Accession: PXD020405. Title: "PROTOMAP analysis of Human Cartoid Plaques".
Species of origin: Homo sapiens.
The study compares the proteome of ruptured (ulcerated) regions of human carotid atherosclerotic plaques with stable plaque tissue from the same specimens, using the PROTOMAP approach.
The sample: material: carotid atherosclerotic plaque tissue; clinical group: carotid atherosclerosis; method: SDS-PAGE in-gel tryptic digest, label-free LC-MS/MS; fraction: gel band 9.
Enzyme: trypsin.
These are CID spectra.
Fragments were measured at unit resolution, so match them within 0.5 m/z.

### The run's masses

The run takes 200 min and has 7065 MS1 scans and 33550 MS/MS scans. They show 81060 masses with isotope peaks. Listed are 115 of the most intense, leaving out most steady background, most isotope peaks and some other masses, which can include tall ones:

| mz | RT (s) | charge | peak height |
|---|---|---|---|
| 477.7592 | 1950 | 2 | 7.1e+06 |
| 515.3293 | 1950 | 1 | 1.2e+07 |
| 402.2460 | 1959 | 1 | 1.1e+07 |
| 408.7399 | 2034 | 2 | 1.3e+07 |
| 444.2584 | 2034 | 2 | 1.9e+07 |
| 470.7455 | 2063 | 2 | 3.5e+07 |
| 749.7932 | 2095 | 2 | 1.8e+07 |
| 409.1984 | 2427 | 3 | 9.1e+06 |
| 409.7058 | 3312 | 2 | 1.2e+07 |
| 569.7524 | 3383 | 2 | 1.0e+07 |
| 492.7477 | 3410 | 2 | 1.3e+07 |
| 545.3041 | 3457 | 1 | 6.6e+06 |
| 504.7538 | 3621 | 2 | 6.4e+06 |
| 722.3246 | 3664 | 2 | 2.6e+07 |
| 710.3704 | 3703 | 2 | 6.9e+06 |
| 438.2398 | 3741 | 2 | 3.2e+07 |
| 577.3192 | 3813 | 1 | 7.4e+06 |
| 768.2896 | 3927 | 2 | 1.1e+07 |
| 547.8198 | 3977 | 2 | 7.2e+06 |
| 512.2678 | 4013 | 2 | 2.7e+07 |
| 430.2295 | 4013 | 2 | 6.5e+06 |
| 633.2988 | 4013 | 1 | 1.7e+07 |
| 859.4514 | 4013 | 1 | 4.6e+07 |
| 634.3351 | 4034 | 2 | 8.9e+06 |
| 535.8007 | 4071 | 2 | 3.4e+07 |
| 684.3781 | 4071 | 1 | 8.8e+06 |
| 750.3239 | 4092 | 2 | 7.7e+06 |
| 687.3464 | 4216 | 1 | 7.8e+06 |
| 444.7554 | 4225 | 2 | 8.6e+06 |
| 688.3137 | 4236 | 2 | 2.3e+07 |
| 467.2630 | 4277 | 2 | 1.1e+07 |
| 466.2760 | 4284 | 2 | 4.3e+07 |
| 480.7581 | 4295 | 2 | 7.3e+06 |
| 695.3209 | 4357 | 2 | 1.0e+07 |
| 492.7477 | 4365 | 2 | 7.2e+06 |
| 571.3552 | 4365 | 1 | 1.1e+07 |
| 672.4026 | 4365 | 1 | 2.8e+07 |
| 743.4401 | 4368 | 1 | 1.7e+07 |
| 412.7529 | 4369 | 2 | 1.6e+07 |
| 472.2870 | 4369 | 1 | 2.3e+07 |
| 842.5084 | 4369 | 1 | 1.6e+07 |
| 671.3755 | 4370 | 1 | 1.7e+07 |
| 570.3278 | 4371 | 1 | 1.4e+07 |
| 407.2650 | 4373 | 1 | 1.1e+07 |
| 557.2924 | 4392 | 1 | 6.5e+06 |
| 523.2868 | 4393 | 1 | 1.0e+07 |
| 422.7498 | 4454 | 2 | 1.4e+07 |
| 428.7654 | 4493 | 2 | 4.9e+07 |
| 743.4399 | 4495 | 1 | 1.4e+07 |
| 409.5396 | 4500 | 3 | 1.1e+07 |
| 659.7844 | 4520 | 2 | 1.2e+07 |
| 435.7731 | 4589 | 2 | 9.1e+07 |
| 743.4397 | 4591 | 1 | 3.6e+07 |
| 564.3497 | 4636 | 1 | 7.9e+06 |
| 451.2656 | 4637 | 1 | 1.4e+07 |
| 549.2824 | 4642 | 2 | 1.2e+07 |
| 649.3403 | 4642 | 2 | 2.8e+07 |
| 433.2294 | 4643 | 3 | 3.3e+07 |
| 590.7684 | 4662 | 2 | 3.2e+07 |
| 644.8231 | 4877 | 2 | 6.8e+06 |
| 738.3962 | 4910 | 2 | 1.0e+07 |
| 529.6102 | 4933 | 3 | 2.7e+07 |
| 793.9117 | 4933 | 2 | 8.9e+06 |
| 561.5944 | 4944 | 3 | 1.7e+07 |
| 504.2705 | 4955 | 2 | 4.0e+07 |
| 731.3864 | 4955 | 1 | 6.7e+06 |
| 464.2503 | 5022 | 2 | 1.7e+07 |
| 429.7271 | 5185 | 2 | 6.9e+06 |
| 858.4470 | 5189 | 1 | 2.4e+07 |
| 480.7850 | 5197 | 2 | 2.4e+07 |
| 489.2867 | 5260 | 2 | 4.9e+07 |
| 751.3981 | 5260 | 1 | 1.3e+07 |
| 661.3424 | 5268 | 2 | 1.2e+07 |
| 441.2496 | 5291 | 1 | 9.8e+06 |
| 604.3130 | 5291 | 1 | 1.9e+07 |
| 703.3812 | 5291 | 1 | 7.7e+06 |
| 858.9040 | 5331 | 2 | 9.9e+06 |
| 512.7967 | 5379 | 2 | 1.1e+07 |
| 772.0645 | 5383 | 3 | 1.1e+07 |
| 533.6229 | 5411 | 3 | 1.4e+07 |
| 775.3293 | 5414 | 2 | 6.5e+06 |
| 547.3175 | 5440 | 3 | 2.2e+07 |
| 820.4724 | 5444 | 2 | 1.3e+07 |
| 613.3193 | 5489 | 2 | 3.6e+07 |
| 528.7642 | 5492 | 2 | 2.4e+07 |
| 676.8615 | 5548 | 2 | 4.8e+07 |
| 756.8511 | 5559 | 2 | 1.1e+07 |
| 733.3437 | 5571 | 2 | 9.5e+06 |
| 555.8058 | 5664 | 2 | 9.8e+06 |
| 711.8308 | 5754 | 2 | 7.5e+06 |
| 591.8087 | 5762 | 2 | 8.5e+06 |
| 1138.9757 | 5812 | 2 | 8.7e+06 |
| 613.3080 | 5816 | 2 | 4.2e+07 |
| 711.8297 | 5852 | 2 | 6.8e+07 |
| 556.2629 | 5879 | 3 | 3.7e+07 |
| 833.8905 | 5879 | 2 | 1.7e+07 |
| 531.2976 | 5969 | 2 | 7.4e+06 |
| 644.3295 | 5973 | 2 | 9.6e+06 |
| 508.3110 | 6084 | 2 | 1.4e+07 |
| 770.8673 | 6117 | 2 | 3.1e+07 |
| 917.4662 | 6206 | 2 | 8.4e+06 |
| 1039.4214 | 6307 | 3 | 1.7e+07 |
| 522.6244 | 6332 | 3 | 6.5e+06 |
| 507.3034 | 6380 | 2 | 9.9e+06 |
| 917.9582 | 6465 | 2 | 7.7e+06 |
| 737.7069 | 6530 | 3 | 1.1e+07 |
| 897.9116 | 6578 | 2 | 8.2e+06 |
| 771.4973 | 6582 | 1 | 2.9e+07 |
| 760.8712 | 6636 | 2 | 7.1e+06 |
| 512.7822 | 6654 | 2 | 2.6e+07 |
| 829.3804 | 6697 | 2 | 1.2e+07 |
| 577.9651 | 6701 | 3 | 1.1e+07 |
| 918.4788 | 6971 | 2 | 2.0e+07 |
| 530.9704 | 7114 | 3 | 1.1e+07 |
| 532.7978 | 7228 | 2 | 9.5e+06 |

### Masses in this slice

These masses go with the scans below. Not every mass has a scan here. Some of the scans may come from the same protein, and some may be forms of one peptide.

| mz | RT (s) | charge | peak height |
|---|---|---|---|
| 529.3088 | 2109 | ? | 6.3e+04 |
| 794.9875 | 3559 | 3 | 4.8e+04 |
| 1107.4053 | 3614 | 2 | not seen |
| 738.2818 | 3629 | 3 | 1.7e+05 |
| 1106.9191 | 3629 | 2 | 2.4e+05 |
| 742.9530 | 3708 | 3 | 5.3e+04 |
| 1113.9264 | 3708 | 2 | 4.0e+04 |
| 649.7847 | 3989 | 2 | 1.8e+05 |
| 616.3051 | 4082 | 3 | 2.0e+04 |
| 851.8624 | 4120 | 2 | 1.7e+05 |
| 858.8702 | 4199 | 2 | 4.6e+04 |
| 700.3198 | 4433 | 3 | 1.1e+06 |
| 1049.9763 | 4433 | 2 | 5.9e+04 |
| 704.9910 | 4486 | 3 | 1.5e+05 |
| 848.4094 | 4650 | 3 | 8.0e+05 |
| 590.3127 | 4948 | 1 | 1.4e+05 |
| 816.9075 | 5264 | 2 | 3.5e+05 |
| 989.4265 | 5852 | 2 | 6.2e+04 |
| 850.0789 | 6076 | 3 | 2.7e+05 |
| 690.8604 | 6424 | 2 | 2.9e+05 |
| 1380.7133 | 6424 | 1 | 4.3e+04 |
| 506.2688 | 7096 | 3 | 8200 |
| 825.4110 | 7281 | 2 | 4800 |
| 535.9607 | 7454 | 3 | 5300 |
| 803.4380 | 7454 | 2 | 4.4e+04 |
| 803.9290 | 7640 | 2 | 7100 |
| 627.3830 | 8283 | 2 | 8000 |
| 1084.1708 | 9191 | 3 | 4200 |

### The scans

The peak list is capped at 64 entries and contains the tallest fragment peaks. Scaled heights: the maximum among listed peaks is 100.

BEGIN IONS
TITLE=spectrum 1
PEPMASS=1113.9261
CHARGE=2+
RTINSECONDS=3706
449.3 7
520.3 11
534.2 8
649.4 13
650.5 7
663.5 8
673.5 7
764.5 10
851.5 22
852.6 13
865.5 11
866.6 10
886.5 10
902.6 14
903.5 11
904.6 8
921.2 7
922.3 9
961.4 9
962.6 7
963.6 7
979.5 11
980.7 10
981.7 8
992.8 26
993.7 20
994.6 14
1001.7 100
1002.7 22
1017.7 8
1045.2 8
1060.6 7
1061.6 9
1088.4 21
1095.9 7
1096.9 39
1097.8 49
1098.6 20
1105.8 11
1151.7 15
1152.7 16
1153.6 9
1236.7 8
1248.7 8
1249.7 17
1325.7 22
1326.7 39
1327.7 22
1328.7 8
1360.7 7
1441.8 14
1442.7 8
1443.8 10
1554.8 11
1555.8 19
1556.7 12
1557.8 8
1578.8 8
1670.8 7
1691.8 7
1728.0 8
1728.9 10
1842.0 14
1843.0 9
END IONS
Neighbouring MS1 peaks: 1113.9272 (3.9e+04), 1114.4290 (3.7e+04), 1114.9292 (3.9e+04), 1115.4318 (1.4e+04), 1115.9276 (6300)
Ranking:
- LLC(cam)NGDNDC(pam)GDQSDEANC(cam)R - fairly high, 90%
Assigned peaks: 449.3 = y(3); 520.3 = y(4); 649.4 = y(5); 764.5 = y(6); 851.5 = y(7); 979.5 = y(8); 1151.7 = y(10); 1325.7 = y(11); 663.5 = y(11)^2+; 1554.8 = y(13); 921.2 = y(16)^2+; 673.5 = b(6); 902.6 = b(8); 1248.7 = b(11); 1578.8 = b(14); 650.5 = y(5) isotope; 852.6 = y(7) isotope

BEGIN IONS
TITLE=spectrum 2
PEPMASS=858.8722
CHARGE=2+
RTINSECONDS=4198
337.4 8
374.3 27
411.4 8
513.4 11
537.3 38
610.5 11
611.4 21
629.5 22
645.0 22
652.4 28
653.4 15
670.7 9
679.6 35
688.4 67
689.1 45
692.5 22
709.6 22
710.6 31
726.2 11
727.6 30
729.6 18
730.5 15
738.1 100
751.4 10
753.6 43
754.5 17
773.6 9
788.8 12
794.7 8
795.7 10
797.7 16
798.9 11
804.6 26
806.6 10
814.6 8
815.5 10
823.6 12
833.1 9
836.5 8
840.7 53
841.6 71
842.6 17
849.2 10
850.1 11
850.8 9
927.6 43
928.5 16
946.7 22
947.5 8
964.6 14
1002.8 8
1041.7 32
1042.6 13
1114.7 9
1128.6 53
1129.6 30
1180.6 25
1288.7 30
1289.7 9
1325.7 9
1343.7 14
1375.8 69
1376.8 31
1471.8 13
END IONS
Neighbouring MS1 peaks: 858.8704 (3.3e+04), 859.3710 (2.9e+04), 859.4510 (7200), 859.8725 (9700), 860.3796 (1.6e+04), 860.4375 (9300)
Ranking:
- ELVSC(cam)SNC(pam)TDYQAR - fairly high, 90%
Assigned peaks: 374.3 = y(3); 537.3 = y(4); 652.4 = y(5); 753.6 = y(6); 927.6 = y(7); 1041.7 = y(8); 1128.6 = y(9); 1288.7 = y(10); 645.0 = y(10)^2+; 1375.8 = y(11); 688.4 = y(11)^2+; 738.1 = y(12)^2+; 794.7 = y(13)^2+; 964.6 = b(8); 1180.6 = b(10); 1343.7 = b(11); 1471.8 = b(12); 411.4 = b(4)-H2O; 773.6 = b(7)-NH3; 1325.7 = b(11)-H2O; 850.1 = p-H2O^2+; 653.4 = y(5) isotope; 754.5 = y(6) isotope; 928.5 = y(7) isotope; 1042.6 = y(8) isotope; 1129.6 = y(9) isotope; 1289.7 = y(10) isotope; 1376.8 = y(11) isotope

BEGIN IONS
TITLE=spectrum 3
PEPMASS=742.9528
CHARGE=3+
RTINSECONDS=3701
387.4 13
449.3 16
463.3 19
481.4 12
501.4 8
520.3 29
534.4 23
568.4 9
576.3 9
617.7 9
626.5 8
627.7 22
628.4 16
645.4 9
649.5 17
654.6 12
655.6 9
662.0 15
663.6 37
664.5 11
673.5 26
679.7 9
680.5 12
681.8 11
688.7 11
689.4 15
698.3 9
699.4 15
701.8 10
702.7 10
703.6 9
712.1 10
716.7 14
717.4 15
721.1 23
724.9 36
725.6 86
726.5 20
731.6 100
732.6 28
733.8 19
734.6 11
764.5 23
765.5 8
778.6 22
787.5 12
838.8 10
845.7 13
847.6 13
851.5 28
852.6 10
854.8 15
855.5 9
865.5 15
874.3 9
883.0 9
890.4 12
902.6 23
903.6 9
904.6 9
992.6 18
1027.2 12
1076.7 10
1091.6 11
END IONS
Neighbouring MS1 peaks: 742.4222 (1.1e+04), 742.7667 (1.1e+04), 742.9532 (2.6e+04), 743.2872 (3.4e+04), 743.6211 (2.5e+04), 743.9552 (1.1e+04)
Ranking:
- LLC(cam)NGDNDC(cam)GDQSDE(me)ANC(cam)R - very low, 30%
- LLC(cam)NGDNDC(cam)GDQSD(me)EANC(cam)R - very low, 30%
- LLC(cam)NGDNDC(cam)GD(me)QSDEANC(cam)R - very low, 10%
- LLC(cam)NGDND(me)C(cam)GDQSDEANC(cam)R - very low, 5%
The doubt is over which residue is modified.
Assigned peaks (first sequence): 449.3 = y(3); 520.3 = y(4); 778.6 = y(6); 865.5 = y(7); 721.1 = y(12)^2+; 387.4 = b(3); 501.4 = b(4); 673.5 = b(6); 787.5 = b(7); 902.6 = b(8); 725.6 = b(13)^2+; 1027.2 = b(18)^2+; 663.6 = y(5) or y(11)^2+; 903.6 = b(8) isotope

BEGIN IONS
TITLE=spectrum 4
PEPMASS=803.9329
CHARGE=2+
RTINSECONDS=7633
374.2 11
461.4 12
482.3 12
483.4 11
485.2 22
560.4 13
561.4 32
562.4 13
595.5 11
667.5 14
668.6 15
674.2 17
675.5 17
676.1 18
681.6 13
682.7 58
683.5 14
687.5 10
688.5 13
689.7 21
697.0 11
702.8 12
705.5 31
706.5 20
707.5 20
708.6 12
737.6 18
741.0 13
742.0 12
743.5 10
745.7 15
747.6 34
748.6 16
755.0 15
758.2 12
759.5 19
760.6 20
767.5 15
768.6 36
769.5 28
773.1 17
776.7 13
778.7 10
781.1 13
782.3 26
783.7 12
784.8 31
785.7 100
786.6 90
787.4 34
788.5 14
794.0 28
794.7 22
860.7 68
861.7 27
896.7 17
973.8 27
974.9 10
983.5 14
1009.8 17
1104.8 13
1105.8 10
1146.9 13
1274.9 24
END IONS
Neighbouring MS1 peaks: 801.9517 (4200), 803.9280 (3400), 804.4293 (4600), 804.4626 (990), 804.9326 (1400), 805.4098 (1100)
Ranking:
- LFLEMIGN(deam)QVQSVK - medium, 80%
- LFLEMIGNQ(deam)VQSVK - very low, 15%
The doubt is over which residue is modified.
Assigned peaks (first sequence): 461.4 = y(4); 560.4 = y(5); 688.5 = y(6); 860.7 = y(8); 973.8 = y(9); 1104.8 = y(10); 674.2 = y(12)^2+; 374.2 = b(3); 747.6 = b(6); 1146.9 = b(10); 1274.9 = b(11); 748.6 = b(6) isotope; 861.7 = y(8) isotope; 974.9 = y(9) isotope; 1105.8 = y(10) isotope

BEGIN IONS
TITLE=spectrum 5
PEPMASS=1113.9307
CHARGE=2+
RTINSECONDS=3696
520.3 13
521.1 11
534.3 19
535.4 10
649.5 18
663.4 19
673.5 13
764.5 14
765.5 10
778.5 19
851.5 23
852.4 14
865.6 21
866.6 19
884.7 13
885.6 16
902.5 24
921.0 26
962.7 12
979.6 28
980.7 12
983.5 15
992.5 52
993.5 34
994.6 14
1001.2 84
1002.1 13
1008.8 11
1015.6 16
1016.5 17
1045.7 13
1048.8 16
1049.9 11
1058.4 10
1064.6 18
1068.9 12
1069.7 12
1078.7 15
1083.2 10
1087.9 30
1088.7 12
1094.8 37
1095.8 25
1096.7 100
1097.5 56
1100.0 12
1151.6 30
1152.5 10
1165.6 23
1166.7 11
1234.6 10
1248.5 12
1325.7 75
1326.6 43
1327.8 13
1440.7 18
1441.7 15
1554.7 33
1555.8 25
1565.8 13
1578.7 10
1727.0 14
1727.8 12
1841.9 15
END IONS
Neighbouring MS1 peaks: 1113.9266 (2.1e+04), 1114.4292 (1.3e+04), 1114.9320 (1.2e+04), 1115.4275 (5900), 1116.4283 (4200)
Same precursor as scan 1 and at about the same time. Shared peaks include scan 1's y(6), y(7), y(8), y(10), y(11), y(11)^2+, y(13) and y(16)^2+.
Ranking:
- LLC(cam)NGDNDC(pam)GDQSDEANC(cam)R - fairly high, 90%
Assigned peaks: 520.3 = y(4); 649.5 = y(5); 764.5 = y(6); 851.5 = y(7); 979.6 = y(8); 1151.6 = y(10); 1325.7 = y(11); 663.4 = y(11)^2+; 1440.7 = y(12); 1554.7 = y(13); 921.0 = y(16)^2+; 1001.2 = y(17)^2+; 673.5 = b(6); 902.5 = b(8); 1248.5 = b(11); 1578.7 = b(14); 885.6 = b(8)-NH3; 852.4 = y(7) isotope; 980.7 = y(8) isotope; 1152.5 = y(10) isotope; 1326.6 = y(11) isotope; 1441.7 = y(12) isotope; 1555.8 = y(13) isotope

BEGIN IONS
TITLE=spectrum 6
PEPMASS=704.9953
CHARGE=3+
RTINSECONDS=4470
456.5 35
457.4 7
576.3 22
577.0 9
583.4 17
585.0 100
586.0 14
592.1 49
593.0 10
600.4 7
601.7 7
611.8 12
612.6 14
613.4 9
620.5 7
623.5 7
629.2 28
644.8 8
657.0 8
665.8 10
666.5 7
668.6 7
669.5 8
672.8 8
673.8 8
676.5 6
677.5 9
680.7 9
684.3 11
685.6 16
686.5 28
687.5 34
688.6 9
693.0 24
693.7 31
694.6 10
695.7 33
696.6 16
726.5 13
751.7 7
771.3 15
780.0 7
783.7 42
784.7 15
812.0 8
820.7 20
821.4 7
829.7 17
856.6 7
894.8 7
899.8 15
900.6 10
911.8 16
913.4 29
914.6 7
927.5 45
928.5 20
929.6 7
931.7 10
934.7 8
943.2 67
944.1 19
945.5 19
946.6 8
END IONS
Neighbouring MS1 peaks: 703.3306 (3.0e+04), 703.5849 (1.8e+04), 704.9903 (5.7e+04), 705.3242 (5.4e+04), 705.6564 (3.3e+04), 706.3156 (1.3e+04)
Ranking:
- EVSSC(pam)HC(cam)APC(cam)QGNGVPVLK - medium, 70%
Assigned peaks: 456.5 = y(4); 612.6 = y(6); 726.5 = y(7); 783.7 = y(8); 911.8 = y(9); 585.0 = y(11)^2+; 620.5 = y(12)^2+; 899.8 = y(16)^2+; 943.2 = y(17)^2+; 945.5 = b(8); 751.7 = b(13)^2+; 780.0 = b(14)^2+; 829.7 = b(15)^2+; 927.5 = b(17)^2+; 457.4 = y(4) isotope; 784.7 = y(8) isotope; 946.6 = b(8) isotope

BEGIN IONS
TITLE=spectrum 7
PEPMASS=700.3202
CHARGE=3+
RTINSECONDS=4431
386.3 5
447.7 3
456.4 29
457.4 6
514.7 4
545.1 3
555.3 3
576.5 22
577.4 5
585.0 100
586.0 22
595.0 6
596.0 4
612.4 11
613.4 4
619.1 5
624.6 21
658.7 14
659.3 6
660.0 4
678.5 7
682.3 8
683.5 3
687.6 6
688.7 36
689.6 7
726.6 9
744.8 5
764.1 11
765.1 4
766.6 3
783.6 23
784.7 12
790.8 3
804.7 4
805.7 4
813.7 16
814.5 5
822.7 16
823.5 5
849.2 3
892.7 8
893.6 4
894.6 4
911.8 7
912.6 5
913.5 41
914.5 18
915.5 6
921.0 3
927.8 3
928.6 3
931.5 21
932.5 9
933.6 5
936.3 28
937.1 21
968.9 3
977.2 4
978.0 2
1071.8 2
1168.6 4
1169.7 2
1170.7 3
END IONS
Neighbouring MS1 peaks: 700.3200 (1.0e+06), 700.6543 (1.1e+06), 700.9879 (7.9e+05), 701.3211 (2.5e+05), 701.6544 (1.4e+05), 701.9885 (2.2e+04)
Ranking:
- EVSSC(cam)HC(cam)APC(cam)QGNGVPVLK - high, 99%
Assigned peaks: 612.4 = y(6); 726.6 = y(7); 783.6 = y(8); 1071.8 = y(10); 585.0 = y(11)^2+; 849.2 = y(15)^2+; 936.3 = y(17)^2+; 624.6 = y(17)^3+; 931.5 = b(8); 687.6 = b(12)^2+; 822.7 = b(15)^2+; 682.3 = b(6)-H2O; 913.5 = b(8)-H2O; 764.1 = b(14)-H2O^2+; 813.7 = b(15)-H2O^2+; 456.4 = y(4) or y(9)^2+; 613.4 = y(6) isotope; 683.5 = b(6)-H2O isotope; 784.7 = y(8) isotope; 914.5 = b(8)-H2O isotope; 932.5 = b(8) isotope

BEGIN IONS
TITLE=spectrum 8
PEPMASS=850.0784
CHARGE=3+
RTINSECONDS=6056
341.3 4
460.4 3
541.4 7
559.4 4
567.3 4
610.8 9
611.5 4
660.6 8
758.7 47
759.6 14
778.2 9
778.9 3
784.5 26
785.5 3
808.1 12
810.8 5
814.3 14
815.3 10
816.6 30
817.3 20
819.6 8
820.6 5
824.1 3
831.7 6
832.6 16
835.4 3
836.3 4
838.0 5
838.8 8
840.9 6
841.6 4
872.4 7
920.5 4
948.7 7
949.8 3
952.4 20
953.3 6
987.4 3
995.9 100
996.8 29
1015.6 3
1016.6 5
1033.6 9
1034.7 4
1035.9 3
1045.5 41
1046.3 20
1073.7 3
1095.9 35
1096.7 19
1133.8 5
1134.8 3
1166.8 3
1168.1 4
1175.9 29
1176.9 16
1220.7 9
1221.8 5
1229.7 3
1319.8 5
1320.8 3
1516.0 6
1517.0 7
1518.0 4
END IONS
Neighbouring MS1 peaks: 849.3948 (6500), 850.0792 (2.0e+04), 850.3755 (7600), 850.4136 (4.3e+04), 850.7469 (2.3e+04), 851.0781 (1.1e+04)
Ranking:
- TPC(cam)TVSC(cam)NIPVVSGKEC(cam)EEIIR - high, 99%
Assigned peaks: 819.6 = y(6); 948.7 = y(7); 1133.8 = y(9); 1220.7 = y(10); 610.8 = y(10)^2+; 1319.8 = y(11); 660.6 = y(11)^2+; 1516.0 = y(13); 758.7 = y(13)^2+; 952.4 = y(16)^2+; 995.9 = y(17)^2+; 1045.5 = y(18)^2+; 1095.9 = y(19)^2+; 1175.9 = y(20)^2+; 784.5 = y(20)^3+; 816.6 = y(21)^3+; 460.4 = b(4); 559.4 = b(5); 920.5 = b(8); 1033.6 = b(9); 1229.7 = b(11); 341.3 = b(3)-H2O; 541.4 = b(5)-H2O; 1015.6 = b(9)-H2O; 820.6 = y(6) isotope; 949.8 = y(7) isotope; 1034.7 = b(9) isotope; 1134.8 = y(9) isotope; 1221.8 = y(10) isotope; 1320.8 = y(11) isotope; 1517.0 = y(13) isotope

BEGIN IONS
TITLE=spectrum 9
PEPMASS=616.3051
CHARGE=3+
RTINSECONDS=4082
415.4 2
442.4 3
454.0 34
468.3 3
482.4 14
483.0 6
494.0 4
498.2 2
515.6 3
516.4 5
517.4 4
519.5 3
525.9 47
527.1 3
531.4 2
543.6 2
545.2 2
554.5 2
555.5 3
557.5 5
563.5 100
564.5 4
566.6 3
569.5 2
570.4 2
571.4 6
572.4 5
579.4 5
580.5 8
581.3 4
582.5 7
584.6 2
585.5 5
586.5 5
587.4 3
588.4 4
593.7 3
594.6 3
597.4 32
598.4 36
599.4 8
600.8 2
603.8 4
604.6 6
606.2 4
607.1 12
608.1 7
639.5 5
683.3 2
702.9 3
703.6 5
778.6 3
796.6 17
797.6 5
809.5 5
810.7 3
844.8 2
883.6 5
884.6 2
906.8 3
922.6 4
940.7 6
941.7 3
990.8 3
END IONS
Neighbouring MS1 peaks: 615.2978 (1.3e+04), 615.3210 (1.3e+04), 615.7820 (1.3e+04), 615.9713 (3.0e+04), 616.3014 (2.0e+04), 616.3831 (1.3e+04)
Ranking: no peptide assigned

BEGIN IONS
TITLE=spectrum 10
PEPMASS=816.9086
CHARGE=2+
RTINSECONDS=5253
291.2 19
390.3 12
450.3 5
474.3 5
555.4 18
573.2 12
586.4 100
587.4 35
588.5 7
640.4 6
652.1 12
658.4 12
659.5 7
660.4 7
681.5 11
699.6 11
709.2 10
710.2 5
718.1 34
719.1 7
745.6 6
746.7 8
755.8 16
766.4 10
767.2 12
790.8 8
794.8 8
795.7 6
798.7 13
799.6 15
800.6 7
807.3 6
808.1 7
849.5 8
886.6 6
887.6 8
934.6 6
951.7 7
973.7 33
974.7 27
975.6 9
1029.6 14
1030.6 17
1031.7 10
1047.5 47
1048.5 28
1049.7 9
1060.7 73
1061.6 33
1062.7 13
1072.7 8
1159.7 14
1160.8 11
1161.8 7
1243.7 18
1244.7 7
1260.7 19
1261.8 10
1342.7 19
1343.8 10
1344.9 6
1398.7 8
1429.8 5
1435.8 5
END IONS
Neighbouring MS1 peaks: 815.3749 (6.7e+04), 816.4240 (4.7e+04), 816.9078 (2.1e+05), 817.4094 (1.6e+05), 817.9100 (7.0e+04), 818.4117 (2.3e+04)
Ranking:
- TPC(pam)TVSC(cam)NIPVVSGK - fairly high, 90%
Assigned peaks: 291.2 = y(3); 390.3 = y(4); 586.4 = y(6); 699.6 = y(7); 973.7 = y(9); 1060.7 = y(10); 1159.7 = y(11); 1260.7 = y(12); 718.1 = y(13)^2+; 766.4 = y(14)^2+; 474.3 = b(4); 573.2 = b(5); 660.4 = b(6); 934.6 = b(8); 1047.5 = b(9); 1243.7 = b(11); 1342.7 = b(12); 1429.8 = b(13); 681.5 = y(7)-H2O; 555.4 = b(5)-H2O; 1030.6 = b(9)-NH3; 808.1 = p-H2O^2+; 587.4 = y(6) isotope; 1031.7 = b(9)-NH3 isotope; 1048.5 = b(9) isotope; 1061.6 = y(10) isotope; 1160.8 = y(11) isotope; 1244.7 = b(11) isotope; 1261.8 = y(12) isotope; 1343.8 = b(12) isotope

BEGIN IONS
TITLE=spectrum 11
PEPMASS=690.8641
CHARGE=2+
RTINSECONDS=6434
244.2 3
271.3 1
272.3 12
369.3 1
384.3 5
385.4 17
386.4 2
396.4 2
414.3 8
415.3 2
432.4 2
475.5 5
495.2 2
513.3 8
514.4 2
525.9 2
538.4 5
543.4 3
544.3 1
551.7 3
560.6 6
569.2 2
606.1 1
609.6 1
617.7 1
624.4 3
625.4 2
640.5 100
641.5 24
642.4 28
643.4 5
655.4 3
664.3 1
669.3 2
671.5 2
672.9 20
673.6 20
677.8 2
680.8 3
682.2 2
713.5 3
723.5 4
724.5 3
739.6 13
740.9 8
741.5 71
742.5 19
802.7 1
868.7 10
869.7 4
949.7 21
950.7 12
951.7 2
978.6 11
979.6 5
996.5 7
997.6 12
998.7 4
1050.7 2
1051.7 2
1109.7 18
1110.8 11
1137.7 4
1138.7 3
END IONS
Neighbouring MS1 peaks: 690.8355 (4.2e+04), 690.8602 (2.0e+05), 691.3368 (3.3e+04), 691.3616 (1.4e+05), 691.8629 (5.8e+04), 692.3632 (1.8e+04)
Ranking:
- AEPSGAETRPPIR - fairly high, 90%
Assigned peaks: 739.6 = y(6); 868.7 = y(7); 513.3 = b(6); 642.4 = b(7); 996.5 = b(10); 624.4 = b(7)-H2O; 414.3 = a(5); 385.4 = y(3) or b(4); 978.6 = b(10)-H2O or y(9)-H2O; 682.2 = p-H2O^2+; 514.4 = b(6) isotope; 643.4 = b(7) isotope; 869.7 = y(7) isotope

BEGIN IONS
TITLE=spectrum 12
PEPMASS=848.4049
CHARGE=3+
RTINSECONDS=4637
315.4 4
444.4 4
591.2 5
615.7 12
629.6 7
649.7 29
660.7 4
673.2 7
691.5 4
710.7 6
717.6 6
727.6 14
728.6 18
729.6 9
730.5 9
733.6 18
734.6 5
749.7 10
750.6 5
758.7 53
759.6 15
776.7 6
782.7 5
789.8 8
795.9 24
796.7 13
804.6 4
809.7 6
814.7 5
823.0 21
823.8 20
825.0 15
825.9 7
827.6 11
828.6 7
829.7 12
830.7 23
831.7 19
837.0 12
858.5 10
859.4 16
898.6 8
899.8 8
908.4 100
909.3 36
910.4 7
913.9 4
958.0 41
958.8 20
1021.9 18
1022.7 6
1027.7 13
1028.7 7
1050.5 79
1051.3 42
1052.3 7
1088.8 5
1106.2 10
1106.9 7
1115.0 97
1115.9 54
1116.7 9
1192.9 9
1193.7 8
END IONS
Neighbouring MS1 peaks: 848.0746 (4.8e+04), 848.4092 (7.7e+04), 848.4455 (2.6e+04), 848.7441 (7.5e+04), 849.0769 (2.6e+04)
Ranking:
- ASGVEGQVVAEGN(deam)DGGGGAGRPSLGSEK - medium, 80%
Assigned peaks: 717.6 = y(7); 615.7 = y(14)^2+; 673.2 = y(15)^2+; 730.5 = y(16)^2+; 758.7 = y(17)^2+; 859.4 = y(19)^2+; 908.4 = y(20)^2+; 958.0 = y(21)^2+; 1050.5 = y(23)^2+; 1115.0 = y(24)^2+; 795.9 = y(26)^3+; 315.4 = b(4); 444.4 = b(5); 629.6 = b(7); 728.6 = b(8); 827.6 = b(9); 898.6 = b(10); 1027.7 = b(11); 814.7 = y(18)-H2O^2+; 710.7 = b(8)-H2O; 809.7 = b(9)-H2O; 729.6 = b(8) isotope; 828.6 = b(9) isotope; 1028.7 = b(11) isotope

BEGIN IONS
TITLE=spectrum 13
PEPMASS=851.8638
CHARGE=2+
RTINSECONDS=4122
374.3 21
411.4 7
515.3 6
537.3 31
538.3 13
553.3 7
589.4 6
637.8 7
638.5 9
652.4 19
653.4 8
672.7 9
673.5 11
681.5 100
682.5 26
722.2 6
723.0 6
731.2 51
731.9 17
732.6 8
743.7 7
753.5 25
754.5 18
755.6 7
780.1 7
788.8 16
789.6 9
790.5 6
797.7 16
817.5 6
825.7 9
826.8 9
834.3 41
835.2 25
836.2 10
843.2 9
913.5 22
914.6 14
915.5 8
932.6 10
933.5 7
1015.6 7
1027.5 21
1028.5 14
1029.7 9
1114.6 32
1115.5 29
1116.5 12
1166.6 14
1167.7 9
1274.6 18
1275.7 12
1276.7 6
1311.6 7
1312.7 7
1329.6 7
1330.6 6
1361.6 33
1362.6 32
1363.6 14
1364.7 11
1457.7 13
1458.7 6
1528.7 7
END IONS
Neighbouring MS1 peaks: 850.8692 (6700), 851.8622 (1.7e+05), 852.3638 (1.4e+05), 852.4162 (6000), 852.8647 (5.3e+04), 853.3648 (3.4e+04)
Against scan 2, the neutral mass is about 14.02 Da lighter. Recurring here: scan 2's y(3), y(4), y(5) and y(6). Shifted by that mass: that scan's b(10) to 1166.6, b(11) to 1329.6, b(12) to 1457.7, y(7) to 913.5, y(8) to 1027.5.
Ranking:
- ELVSC(cam)SNC(cam)TDYQAR - high, 99%
Assigned peaks: 374.3 = y(3); 537.3 = y(4); 652.4 = y(5); 753.5 = y(6); 913.5 = y(7); 1027.5 = y(8); 1114.6 = y(9); 1274.6 = y(10); 637.8 = y(10)^2+; 1361.6 = y(11); 681.5 = y(11)^2+; 731.2 = y(12)^2+; 589.4 = b(5); 1166.6 = b(10); 1329.6 = b(11); 1457.7 = b(12); 1528.7 = b(13); 411.4 = b(4)-H2O; 932.6 = b(8)-H2O; 1311.6 = b(11)-H2O; 1312.7 = b(11)-NH3; 843.2 = p-H2O^2+; 538.3 = y(4) isotope; 653.4 = y(5) isotope; 914.6 = y(7) isotope; 1028.5 = y(8) isotope; 1167.7 = b(10) isotope; 1275.7 = y(10) isotope; 1330.6 = b(11) isotope; 1362.6 = y(11) isotope; 1458.7 = b(12) isotope

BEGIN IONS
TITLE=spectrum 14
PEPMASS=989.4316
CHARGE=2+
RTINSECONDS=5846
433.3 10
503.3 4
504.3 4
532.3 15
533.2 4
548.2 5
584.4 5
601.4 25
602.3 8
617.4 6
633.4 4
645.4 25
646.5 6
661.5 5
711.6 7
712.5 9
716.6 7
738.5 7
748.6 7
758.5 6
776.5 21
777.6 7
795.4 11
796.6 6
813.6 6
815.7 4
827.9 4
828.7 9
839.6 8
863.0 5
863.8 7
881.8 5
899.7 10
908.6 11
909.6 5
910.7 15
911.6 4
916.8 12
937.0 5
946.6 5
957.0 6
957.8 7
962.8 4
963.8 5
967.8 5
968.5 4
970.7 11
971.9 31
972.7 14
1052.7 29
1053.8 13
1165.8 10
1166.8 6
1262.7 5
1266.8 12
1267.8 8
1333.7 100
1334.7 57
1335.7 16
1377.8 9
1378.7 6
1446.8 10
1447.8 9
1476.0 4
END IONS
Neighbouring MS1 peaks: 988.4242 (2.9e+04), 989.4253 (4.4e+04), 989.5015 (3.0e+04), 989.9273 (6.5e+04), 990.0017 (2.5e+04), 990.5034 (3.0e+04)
Ranking:
- C(cam)EE(me)VIPDEEFDPQNSR - low, 45%
- C(cam)E(me)EVIPDEEFDPQNSR - low, 45%
The doubt is over which residue is modified.
Assigned peaks (first sequence): 601.4 = y(5); 716.6 = y(6); 1333.7 = y(11); 1446.8 = y(12); 433.3 = b(3); 532.3 = b(4); 645.4 = b(5); 1262.7 = b(10); 1377.8 = b(11); 584.4 = y(5)-NH3; 839.6 = b(7)-H2O; 968.5 = b(8)-H2O; 617.4 = a(5); 533.2 = b(4) isotope; 602.3 = y(5) isotope; 646.5 = b(5) isotope; 1334.7 = y(11) isotope; 1378.7 = b(11) isotope; 1447.8 = y(12) isotope

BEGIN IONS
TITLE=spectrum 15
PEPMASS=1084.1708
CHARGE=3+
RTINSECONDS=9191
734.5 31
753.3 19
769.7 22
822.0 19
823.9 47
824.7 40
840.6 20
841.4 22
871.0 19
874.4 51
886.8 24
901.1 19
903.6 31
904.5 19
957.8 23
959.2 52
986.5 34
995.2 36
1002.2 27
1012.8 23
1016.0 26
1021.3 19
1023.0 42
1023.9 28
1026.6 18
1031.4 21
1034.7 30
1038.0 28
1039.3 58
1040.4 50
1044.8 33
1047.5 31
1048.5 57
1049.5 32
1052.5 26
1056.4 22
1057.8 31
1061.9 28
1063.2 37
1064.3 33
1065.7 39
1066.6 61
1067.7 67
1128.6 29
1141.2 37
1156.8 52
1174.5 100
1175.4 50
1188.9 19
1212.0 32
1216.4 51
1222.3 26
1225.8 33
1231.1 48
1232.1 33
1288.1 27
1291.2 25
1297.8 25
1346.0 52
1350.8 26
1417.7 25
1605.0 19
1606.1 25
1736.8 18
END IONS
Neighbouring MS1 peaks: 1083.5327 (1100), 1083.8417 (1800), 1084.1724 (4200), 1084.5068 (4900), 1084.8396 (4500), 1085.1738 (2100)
Ranking:
- TAGYGINILGMDPLSTPFDNEFYN(deam)GLC(cam)NR - medium, 75%
- TAGYGINILGMDPLSTPFDNEFYNGLC(cam)N(deam)R - very low, 10%
The doubt is over which residue is modified.
Assigned peaks (first sequence): 734.5 = y(6); 823.9 = y(13)^2+; 874.4 = y(14)^2+; 1023.0 = y(17)^2+; 1174.5 = y(20)^2+; 1231.1 = y(21)^2+; 1288.1 = y(22)^2+; 903.6 = b(9); 1605.0 = b(16); 1039.3 = b(20)^2+; 904.5 = b(9) isotope

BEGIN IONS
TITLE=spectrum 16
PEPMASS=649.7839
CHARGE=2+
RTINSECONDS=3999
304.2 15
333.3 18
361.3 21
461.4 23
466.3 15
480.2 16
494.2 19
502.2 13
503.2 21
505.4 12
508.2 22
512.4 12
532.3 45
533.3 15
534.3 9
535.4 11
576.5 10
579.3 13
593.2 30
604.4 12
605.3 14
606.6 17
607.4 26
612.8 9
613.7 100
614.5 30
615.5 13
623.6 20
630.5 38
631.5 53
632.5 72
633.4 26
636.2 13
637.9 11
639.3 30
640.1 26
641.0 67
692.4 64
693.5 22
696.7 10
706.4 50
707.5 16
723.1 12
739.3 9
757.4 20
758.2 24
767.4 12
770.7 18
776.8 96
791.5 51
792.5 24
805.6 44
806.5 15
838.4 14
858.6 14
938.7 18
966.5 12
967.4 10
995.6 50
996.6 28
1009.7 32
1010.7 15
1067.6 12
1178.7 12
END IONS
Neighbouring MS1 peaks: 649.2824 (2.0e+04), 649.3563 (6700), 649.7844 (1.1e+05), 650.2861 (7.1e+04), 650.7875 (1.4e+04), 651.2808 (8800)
Ranking:
- C(pam)EGFVC(cam)AQTGR - medium, 75%
Assigned peaks: 333.3 = y(3); 461.4 = y(4); 532.3 = y(5); 692.4 = y(6); 791.5 = y(7); 938.7 = y(8); 995.6 = y(9); 304.2 = b(2); 361.3 = b(3); 508.2 = b(4); 607.4 = b(5); 767.4 = b(6); 838.4 = b(7); 966.5 = b(8); 1067.6 = b(9); 480.2 = a(4); 579.3 = a(5); 641.0 = p-H2O^2+; 533.3 = y(5) isotope; 693.5 = y(6) isotope; 792.5 = y(7) isotope; 996.6 = y(9) isotope

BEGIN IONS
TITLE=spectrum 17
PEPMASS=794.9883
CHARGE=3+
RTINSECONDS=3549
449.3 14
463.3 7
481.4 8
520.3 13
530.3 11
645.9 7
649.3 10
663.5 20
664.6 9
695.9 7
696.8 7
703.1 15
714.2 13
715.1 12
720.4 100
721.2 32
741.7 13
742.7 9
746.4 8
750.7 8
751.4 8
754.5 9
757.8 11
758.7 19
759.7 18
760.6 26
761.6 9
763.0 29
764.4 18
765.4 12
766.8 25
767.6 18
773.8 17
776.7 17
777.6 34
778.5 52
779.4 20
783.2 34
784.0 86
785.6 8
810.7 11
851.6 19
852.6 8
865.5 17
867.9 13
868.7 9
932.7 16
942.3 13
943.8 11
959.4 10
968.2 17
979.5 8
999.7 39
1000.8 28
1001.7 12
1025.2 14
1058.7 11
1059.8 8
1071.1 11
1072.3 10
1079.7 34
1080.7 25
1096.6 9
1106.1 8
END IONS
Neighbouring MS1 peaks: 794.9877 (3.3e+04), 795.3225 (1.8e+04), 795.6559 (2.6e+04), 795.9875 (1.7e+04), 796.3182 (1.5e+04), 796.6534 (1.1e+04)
Compared with scan 5, this peptide measures about 156.10 Da heavier. The peaks in common include scan 5's y(4), y(5), y(6), y(8) and y(11)^2+.
Ranking:
- RLLC(cam)NGDNDC(pam)GDQSDEANC(cam)R - medium, 70%
Assigned peaks: 449.3 = y(3); 520.3 = y(4); 649.3 = y(5); 764.4 = y(6); 979.5 = y(8); 663.5 = y(11)^2+; 720.4 = y(12)^2+; 777.6 = y(13)^2+; 703.1 = b(12)^2+; 766.8 = b(13)^2+; 810.7 = b(14)^2+; 867.9 = b(15)^2+; 968.2 = b(17)^2+; 1025.2 = b(18)^2+

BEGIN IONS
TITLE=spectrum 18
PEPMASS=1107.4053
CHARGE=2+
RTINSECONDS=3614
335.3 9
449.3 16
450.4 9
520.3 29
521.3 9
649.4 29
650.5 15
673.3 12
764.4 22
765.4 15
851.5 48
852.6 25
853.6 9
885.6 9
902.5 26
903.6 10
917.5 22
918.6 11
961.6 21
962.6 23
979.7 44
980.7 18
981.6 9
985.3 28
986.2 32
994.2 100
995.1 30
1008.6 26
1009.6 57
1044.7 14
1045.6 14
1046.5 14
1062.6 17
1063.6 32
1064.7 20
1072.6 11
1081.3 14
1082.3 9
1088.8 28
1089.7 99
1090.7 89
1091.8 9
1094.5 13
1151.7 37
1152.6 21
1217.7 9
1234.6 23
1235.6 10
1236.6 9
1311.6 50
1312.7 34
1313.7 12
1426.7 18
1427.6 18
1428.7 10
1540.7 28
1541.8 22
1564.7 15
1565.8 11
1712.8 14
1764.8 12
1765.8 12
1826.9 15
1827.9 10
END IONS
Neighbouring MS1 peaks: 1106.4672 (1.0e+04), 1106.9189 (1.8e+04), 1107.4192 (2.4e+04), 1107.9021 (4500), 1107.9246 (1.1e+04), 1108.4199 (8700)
Against scan 1, the neutral mass is about 13.04 Da lighter. Shared peaks include scan 1's y(3), y(4), y(5), y(6), y(7), y(8) and y(10).
Ranking:
- LLC(cam)N(deam)GDNDC(cam)GDQSDEANC(cam)R - medium, 70%
- LLC(cam)NGDN(deam)DC(cam)GDQSDEANC(cam)R - very low, 15%
The doubt is over which residue is modified.
Assigned peaks (first sequence): 335.3 = y(2); 449.3 = y(3); 520.3 = y(4); 649.4 = y(5); 764.4 = y(6); 851.5 = y(7); 979.7 = y(8); 1094.5 = y(9); 1151.7 = y(10); 1311.6 = y(11); 1426.7 = y(12); 1540.7 = y(13); 1712.8 = y(15); 994.2 = y(17)^2+; 1063.6 = b(9); 961.6 = y(8)-H2O; 962.6 = y(8)-NH3; 885.6 = b(8)-H2O; 1045.6 = b(9)-H2O; 1217.7 = b(11)-H2O; 521.3 = y(4) isotope; 650.5 = y(5) isotope; 765.4 = y(6) isotope; 852.6 = y(7) isotope; 980.7 = y(8) isotope; 1064.7 = b(9) isotope; 1152.6 = y(10) isotope; 1312.7 = y(11) isotope; 1427.6 = y(12) isotope; 1541.8 = y(13) isotope

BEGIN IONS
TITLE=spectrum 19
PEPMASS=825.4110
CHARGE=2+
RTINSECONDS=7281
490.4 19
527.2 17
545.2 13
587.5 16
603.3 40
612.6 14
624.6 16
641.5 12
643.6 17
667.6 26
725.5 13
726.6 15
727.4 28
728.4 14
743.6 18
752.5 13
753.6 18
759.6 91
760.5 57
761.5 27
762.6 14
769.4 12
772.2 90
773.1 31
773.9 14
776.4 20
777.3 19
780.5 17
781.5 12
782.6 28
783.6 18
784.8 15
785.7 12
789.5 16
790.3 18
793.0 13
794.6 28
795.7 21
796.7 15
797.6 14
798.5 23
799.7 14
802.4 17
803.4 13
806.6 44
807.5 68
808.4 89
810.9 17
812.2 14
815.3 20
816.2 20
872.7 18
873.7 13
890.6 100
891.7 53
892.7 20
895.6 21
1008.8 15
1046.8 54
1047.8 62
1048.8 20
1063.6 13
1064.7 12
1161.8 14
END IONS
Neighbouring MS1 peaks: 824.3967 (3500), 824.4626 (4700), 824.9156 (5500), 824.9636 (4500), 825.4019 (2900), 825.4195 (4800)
Ranking: no peptide assigned

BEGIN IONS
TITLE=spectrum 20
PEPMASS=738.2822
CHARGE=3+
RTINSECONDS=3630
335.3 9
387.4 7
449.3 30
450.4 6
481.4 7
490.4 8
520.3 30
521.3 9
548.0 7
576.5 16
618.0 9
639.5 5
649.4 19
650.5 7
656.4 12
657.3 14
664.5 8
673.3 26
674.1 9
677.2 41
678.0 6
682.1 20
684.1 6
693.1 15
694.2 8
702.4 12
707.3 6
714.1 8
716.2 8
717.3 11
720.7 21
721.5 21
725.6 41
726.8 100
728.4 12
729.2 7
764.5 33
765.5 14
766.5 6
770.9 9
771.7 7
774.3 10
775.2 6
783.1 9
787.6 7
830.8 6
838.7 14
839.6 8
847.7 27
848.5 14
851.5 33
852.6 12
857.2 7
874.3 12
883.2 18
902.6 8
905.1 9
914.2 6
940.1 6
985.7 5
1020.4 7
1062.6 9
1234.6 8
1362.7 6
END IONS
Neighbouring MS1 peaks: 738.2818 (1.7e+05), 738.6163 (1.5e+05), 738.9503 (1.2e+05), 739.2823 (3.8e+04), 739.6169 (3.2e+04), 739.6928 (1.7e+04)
Compared with scan 1, the neutral mass is about 14.01 Da lighter. The peaks in common include that scan's y(3), y(4), y(5), y(6) and y(7). Shifted by that mass, divided by the ion's charge: scan 1's b(11) to 1234.6, y(16)^2+ to 914.2.
Ranking:
- LLC(cam)NGDNDC(cam)GDQSDEANC(cam)R - high, 99%
Assigned peaks: 335.3 = y(2); 449.3 = y(3); 520.3 = y(4); 649.4 = y(5); 764.5 = y(6); 851.5 = y(7); 490.4 = y(8)^2+; 548.0 = y(9)^2+; 576.5 = y(10)^2+; 714.1 = y(12)^2+; 770.9 = y(13)^2+; 914.2 = y(16)^2+; 387.4 = b(3); 787.6 = b(7); 1062.6 = b(9); 1234.6 = b(11); 618.0 = b(11)^2+; 1362.7 = b(12); 682.1 = b(12)^2+; 725.6 = b(13)^2+; 783.1 = b(14)^2+; 847.7 = b(15)^2+; 883.2 = b(16)^2+; 940.1 = b(17)^2+; 905.1 = y(16)-H2O^2+; 656.4 = y(11)^2+ or b(6)-NH3; 450.4 = y(3) isotope; 521.3 = y(4) isotope; 650.5 = y(5) isotope; 765.5 = y(6) isotope; 852.6 = y(7) isotope

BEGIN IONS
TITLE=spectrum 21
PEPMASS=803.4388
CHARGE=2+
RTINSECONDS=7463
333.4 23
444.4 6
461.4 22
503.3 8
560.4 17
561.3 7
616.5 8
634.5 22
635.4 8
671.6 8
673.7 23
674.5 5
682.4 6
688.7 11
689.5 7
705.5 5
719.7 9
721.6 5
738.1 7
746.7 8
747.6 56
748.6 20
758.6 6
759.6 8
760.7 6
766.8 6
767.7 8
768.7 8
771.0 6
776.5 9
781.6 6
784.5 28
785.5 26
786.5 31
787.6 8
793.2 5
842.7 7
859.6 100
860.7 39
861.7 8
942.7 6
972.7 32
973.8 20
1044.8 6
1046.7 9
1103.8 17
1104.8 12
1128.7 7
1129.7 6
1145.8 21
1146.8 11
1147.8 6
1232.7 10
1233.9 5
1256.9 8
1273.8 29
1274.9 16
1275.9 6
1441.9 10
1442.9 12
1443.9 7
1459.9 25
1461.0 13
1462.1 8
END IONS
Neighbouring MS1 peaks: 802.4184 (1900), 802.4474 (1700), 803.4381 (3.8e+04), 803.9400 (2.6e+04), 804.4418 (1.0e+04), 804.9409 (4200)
Ranking:
- LFLEMIGNQVQSVK - high, 99%
Assigned peaks: 333.4 = y(3); 461.4 = y(4); 560.4 = y(5); 688.7 = y(6); 859.6 = y(8); 972.7 = y(9); 1103.8 = y(10); 1232.7 = y(11); 673.7 = y(12)^2+; 503.3 = b(4); 634.5 = b(5); 747.6 = b(6); 1046.7 = b(9); 1145.8 = b(10); 1273.8 = b(11); 1459.9 = b(13); 444.4 = y(4)-NH3; 784.5 = y(7)-H2O; 842.7 = y(8)-NH3; 738.1 = y(13)-H2O^2+; 616.5 = b(5)-H2O; 786.5 = b(7)-H2O; 1128.7 = b(10)-NH3; 1256.9 = b(11)-NH3; 1441.9 = b(13)-H2O; 1442.9 = b(13)-NH3; 776.5 = a(7); 561.3 = y(5) isotope; 635.4 = b(5) isotope; 748.6 = b(6) isotope; 787.6 = b(7)-H2O isotope; 860.7 = y(8) isotope; 973.8 = y(9) isotope; 1104.8 = y(10) isotope; 1146.8 = b(10) isotope; 1233.9 = y(11) isotope; 1274.9 = b(11) isotope; 1443.9 = b(13)-NH3 isotope; 1461.0 = b(13) isotope

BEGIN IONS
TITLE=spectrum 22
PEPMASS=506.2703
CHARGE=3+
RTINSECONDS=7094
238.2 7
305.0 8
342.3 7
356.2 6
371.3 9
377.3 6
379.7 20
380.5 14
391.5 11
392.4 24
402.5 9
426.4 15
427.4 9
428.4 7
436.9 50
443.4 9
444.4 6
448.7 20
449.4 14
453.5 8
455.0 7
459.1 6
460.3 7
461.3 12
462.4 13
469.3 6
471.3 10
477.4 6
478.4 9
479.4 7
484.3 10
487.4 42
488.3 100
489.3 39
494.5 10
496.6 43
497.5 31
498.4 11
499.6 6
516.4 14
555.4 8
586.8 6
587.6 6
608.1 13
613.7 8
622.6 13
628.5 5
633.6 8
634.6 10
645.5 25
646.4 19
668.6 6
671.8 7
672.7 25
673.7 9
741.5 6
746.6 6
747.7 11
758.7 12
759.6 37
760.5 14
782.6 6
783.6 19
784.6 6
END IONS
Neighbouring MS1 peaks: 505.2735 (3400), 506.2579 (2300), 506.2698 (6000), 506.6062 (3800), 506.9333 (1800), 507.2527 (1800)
Ranking:
- VC(pam)PFAGILENGAVR - medium, 70%
Assigned peaks: 402.5 = y(4); 516.4 = y(5); 645.5 = y(6); 371.3 = b(3); 759.6 = b(7); 622.6 = y(12)^2+ or b(12)^2+; 760.5 = b(7) isotope

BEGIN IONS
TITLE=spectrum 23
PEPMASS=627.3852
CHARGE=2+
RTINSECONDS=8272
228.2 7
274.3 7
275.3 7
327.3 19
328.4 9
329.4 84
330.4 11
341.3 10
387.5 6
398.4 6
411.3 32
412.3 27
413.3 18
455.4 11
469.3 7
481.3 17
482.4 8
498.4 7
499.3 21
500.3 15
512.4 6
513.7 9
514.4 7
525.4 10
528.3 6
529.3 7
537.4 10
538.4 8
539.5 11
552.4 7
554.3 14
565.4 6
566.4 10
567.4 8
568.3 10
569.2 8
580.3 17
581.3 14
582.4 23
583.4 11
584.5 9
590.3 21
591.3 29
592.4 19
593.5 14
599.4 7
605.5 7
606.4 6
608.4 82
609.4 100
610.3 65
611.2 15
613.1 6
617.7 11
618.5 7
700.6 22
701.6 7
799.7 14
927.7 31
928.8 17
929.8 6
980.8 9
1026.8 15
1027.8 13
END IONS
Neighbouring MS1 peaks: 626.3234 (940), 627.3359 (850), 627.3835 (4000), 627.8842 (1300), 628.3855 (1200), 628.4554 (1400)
Ranking:
- LGRKVPESLVR - fairly high, 90%
Assigned peaks: 274.3 = y(2); 387.5 = y(3); 700.6 = y(6); 799.7 = y(7); 927.7 = y(8); 327.3 = b(3); 455.4 = b(4); 980.8 = b(9); 537.4 = b(5)-NH3; 701.6 = y(6) isotope; 928.8 = y(8) isotope

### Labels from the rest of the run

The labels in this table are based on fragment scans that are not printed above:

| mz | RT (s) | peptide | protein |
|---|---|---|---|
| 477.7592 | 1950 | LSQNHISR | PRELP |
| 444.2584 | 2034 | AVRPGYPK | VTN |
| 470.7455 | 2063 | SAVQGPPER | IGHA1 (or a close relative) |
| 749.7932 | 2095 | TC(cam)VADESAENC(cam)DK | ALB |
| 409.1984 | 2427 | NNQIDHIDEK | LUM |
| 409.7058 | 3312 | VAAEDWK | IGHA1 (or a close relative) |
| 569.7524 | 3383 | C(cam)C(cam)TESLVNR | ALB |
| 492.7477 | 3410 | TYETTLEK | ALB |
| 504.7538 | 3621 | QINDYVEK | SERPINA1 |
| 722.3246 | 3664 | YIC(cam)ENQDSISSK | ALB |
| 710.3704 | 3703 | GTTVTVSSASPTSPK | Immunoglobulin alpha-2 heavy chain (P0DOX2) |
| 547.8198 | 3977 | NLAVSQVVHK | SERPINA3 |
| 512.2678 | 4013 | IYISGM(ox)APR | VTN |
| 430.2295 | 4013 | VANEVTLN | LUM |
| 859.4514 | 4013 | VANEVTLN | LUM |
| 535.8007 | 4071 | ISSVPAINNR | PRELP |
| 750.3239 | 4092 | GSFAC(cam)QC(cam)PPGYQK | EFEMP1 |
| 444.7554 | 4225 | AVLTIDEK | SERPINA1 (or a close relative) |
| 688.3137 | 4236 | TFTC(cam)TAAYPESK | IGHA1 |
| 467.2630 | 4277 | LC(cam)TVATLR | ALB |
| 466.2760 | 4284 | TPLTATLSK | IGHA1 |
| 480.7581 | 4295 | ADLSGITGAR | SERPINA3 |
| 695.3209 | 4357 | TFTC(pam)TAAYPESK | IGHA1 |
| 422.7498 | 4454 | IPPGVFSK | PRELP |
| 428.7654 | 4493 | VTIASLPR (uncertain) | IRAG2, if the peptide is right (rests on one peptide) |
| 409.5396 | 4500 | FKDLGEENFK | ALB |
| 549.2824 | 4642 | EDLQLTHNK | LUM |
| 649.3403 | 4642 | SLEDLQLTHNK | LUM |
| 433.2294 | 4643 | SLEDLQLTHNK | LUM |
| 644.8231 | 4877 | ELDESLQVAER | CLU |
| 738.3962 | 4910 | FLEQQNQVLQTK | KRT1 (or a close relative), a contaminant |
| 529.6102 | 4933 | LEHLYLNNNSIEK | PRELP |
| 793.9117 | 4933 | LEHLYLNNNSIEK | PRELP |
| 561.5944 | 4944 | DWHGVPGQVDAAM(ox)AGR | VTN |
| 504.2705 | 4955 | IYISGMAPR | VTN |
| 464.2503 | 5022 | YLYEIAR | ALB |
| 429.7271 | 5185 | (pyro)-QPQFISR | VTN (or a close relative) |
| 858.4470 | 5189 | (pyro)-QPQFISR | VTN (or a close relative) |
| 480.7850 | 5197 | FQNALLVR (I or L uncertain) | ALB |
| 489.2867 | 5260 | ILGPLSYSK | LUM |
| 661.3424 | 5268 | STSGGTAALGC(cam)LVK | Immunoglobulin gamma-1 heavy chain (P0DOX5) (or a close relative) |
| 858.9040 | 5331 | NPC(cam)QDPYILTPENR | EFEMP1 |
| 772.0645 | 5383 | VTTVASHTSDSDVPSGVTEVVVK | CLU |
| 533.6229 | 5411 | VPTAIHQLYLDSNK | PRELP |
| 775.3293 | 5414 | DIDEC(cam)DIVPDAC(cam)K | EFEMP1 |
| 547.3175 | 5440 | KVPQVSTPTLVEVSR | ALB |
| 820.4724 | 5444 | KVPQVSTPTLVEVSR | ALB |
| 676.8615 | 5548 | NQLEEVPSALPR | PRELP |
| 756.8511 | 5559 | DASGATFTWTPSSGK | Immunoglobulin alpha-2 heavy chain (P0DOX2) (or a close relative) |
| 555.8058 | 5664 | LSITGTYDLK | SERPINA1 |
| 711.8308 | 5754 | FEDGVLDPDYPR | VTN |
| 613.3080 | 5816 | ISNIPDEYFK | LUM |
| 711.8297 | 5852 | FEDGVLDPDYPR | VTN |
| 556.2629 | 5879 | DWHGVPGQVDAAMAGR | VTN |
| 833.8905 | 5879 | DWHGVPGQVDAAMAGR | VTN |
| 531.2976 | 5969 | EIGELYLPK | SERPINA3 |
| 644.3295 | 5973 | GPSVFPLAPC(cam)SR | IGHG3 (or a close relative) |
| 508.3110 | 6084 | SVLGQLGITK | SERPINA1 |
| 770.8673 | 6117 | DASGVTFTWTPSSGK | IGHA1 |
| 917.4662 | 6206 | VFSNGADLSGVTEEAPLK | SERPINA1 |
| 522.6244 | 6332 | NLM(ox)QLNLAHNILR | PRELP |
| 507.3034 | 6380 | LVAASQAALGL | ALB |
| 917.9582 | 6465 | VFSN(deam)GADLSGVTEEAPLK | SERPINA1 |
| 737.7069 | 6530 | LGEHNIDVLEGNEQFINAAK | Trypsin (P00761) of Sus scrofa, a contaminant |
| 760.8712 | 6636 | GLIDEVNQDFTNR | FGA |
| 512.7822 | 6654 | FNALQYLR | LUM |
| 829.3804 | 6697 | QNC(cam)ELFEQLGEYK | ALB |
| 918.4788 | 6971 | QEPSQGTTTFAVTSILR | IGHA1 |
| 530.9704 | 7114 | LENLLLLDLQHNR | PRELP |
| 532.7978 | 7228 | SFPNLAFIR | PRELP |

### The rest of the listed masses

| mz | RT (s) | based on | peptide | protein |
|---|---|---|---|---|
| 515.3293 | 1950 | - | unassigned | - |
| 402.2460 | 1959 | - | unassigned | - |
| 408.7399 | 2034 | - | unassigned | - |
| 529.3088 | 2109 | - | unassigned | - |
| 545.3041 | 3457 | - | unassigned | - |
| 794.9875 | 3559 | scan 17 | RLLC(cam)NGDNDC(pam)GDQSDEANC(cam)R (uncertain) | C8B, if the peptide is right |
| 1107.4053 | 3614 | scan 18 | LLC(cam)N(deam)GDNDC(cam)GDQSDEANC(cam)R (site uncertain) | C8B |
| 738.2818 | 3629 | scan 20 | LLC(cam)NGDNDC(cam)GDQSDEANC(cam)R | C8B |
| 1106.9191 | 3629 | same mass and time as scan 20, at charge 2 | LLC(cam)NGDNDC(cam)GDQSDEANC(cam)R | C8B |
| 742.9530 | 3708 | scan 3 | LLC(cam)NGDNDC(cam)GDQSDE(me)ANC(cam)R (site uncertain) | C8B |
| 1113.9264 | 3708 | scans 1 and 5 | LLC(cam)NGDNDC(pam)GDQSDEANC(cam)R | C8B |
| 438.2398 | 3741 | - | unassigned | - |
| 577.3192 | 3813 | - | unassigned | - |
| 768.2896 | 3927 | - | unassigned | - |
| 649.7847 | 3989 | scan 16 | C(pam)EGFVC(cam)AQTGR (uncertain) | C8B, if the peptide is right |
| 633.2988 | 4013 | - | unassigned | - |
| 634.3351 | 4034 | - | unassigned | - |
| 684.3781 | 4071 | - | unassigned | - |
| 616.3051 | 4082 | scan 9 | unassigned | - |
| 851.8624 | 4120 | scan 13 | ELVSC(cam)SNC(cam)TDYQAR | SARS1 |
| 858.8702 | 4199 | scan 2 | ELVSC(cam)SNC(pam)TDYQAR | SARS1 |
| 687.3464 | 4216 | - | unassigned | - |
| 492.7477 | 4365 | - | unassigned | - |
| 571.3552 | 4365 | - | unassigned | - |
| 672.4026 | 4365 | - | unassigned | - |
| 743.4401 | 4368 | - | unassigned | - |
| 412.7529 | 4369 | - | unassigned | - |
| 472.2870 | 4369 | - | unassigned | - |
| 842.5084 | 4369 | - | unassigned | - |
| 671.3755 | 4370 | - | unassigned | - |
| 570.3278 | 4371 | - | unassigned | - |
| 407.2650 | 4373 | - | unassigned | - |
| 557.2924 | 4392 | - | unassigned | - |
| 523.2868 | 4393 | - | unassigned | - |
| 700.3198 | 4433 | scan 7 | EVSSC(cam)HC(cam)APC(cam)QGNGVPVLK | C8B |
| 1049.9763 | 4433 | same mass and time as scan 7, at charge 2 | EVSSC(cam)HC(cam)APC(cam)QGNGVPVLK | C8B |
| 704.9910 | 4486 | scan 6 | EVSSC(pam)HC(cam)APC(cam)QGNGVPVLK (uncertain) | C8B, if the peptide is right |
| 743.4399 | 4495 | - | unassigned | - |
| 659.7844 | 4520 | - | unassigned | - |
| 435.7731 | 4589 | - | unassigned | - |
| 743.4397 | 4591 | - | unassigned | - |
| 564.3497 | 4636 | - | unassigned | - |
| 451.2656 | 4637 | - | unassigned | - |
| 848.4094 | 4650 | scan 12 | ASGVEGQVVAEGN(deam)DGGGGAGRPSLGSEK (uncertain) | CCDC80, if the peptide is right |
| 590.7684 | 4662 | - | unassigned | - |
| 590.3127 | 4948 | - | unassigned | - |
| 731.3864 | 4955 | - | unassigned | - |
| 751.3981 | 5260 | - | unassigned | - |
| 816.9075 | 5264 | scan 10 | TPC(pam)TVSC(cam)NIPVVSGK | FGB |
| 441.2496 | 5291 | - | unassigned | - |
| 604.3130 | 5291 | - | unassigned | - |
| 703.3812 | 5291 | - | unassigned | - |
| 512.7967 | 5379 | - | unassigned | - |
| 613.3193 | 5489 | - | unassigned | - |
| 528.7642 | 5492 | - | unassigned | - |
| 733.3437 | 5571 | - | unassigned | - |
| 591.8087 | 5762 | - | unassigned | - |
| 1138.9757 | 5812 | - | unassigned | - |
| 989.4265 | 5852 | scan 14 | C(cam)EE(me)VIPDEEFDPQNSR (site uncertain) | LTBP2 |
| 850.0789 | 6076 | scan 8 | TPC(cam)TVSC(cam)NIPVVSGKEC(cam)EEIIR | FGB |
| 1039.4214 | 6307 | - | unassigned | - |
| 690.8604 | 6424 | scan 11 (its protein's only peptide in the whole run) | AEPSGAETRPPIR | UBQLN4 (rests on one peptide) |
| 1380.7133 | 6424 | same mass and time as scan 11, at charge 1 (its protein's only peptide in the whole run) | AEPSGAETRPPIR | UBQLN4 (rests on one peptide) |
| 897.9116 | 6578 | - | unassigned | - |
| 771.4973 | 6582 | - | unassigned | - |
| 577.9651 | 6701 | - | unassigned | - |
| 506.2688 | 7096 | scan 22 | VC(pam)PFAGILENGAVR (uncertain) | APOH, if the peptide is right |
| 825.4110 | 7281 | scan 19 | unassigned | - |
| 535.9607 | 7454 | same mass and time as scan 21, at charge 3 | LFLEMIGNQVQSVK | TNFRSF11B |
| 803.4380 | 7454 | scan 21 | LFLEMIGNQVQSVK | TNFRSF11B |
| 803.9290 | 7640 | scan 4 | LFLEMIGN(deam)QVQSVK (site uncertain) | TNFRSF11B |
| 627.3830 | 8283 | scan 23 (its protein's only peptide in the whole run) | LGRKVPESLVR | LURAP1L (rests on one peptide) |
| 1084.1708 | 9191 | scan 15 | TAGYGINILGMDPLSTPFDNEFYN(deam)GLC(cam)NR (site uncertain) | C9 |

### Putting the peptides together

- Scans 1, 3, 5, 7, 18 and 20: 2 peptides of Complement component C8 beta chain (C8B, P07358). These scans cover residues 138-156 and 499-517 of its 591 residues. Scans 6, 16 and 17 may belong here too.
- Scans 8 and 10: 2 peptides of Fibrinogen beta chain (FGB, P02675). These scans cover residues 225-246 of its 491 residues.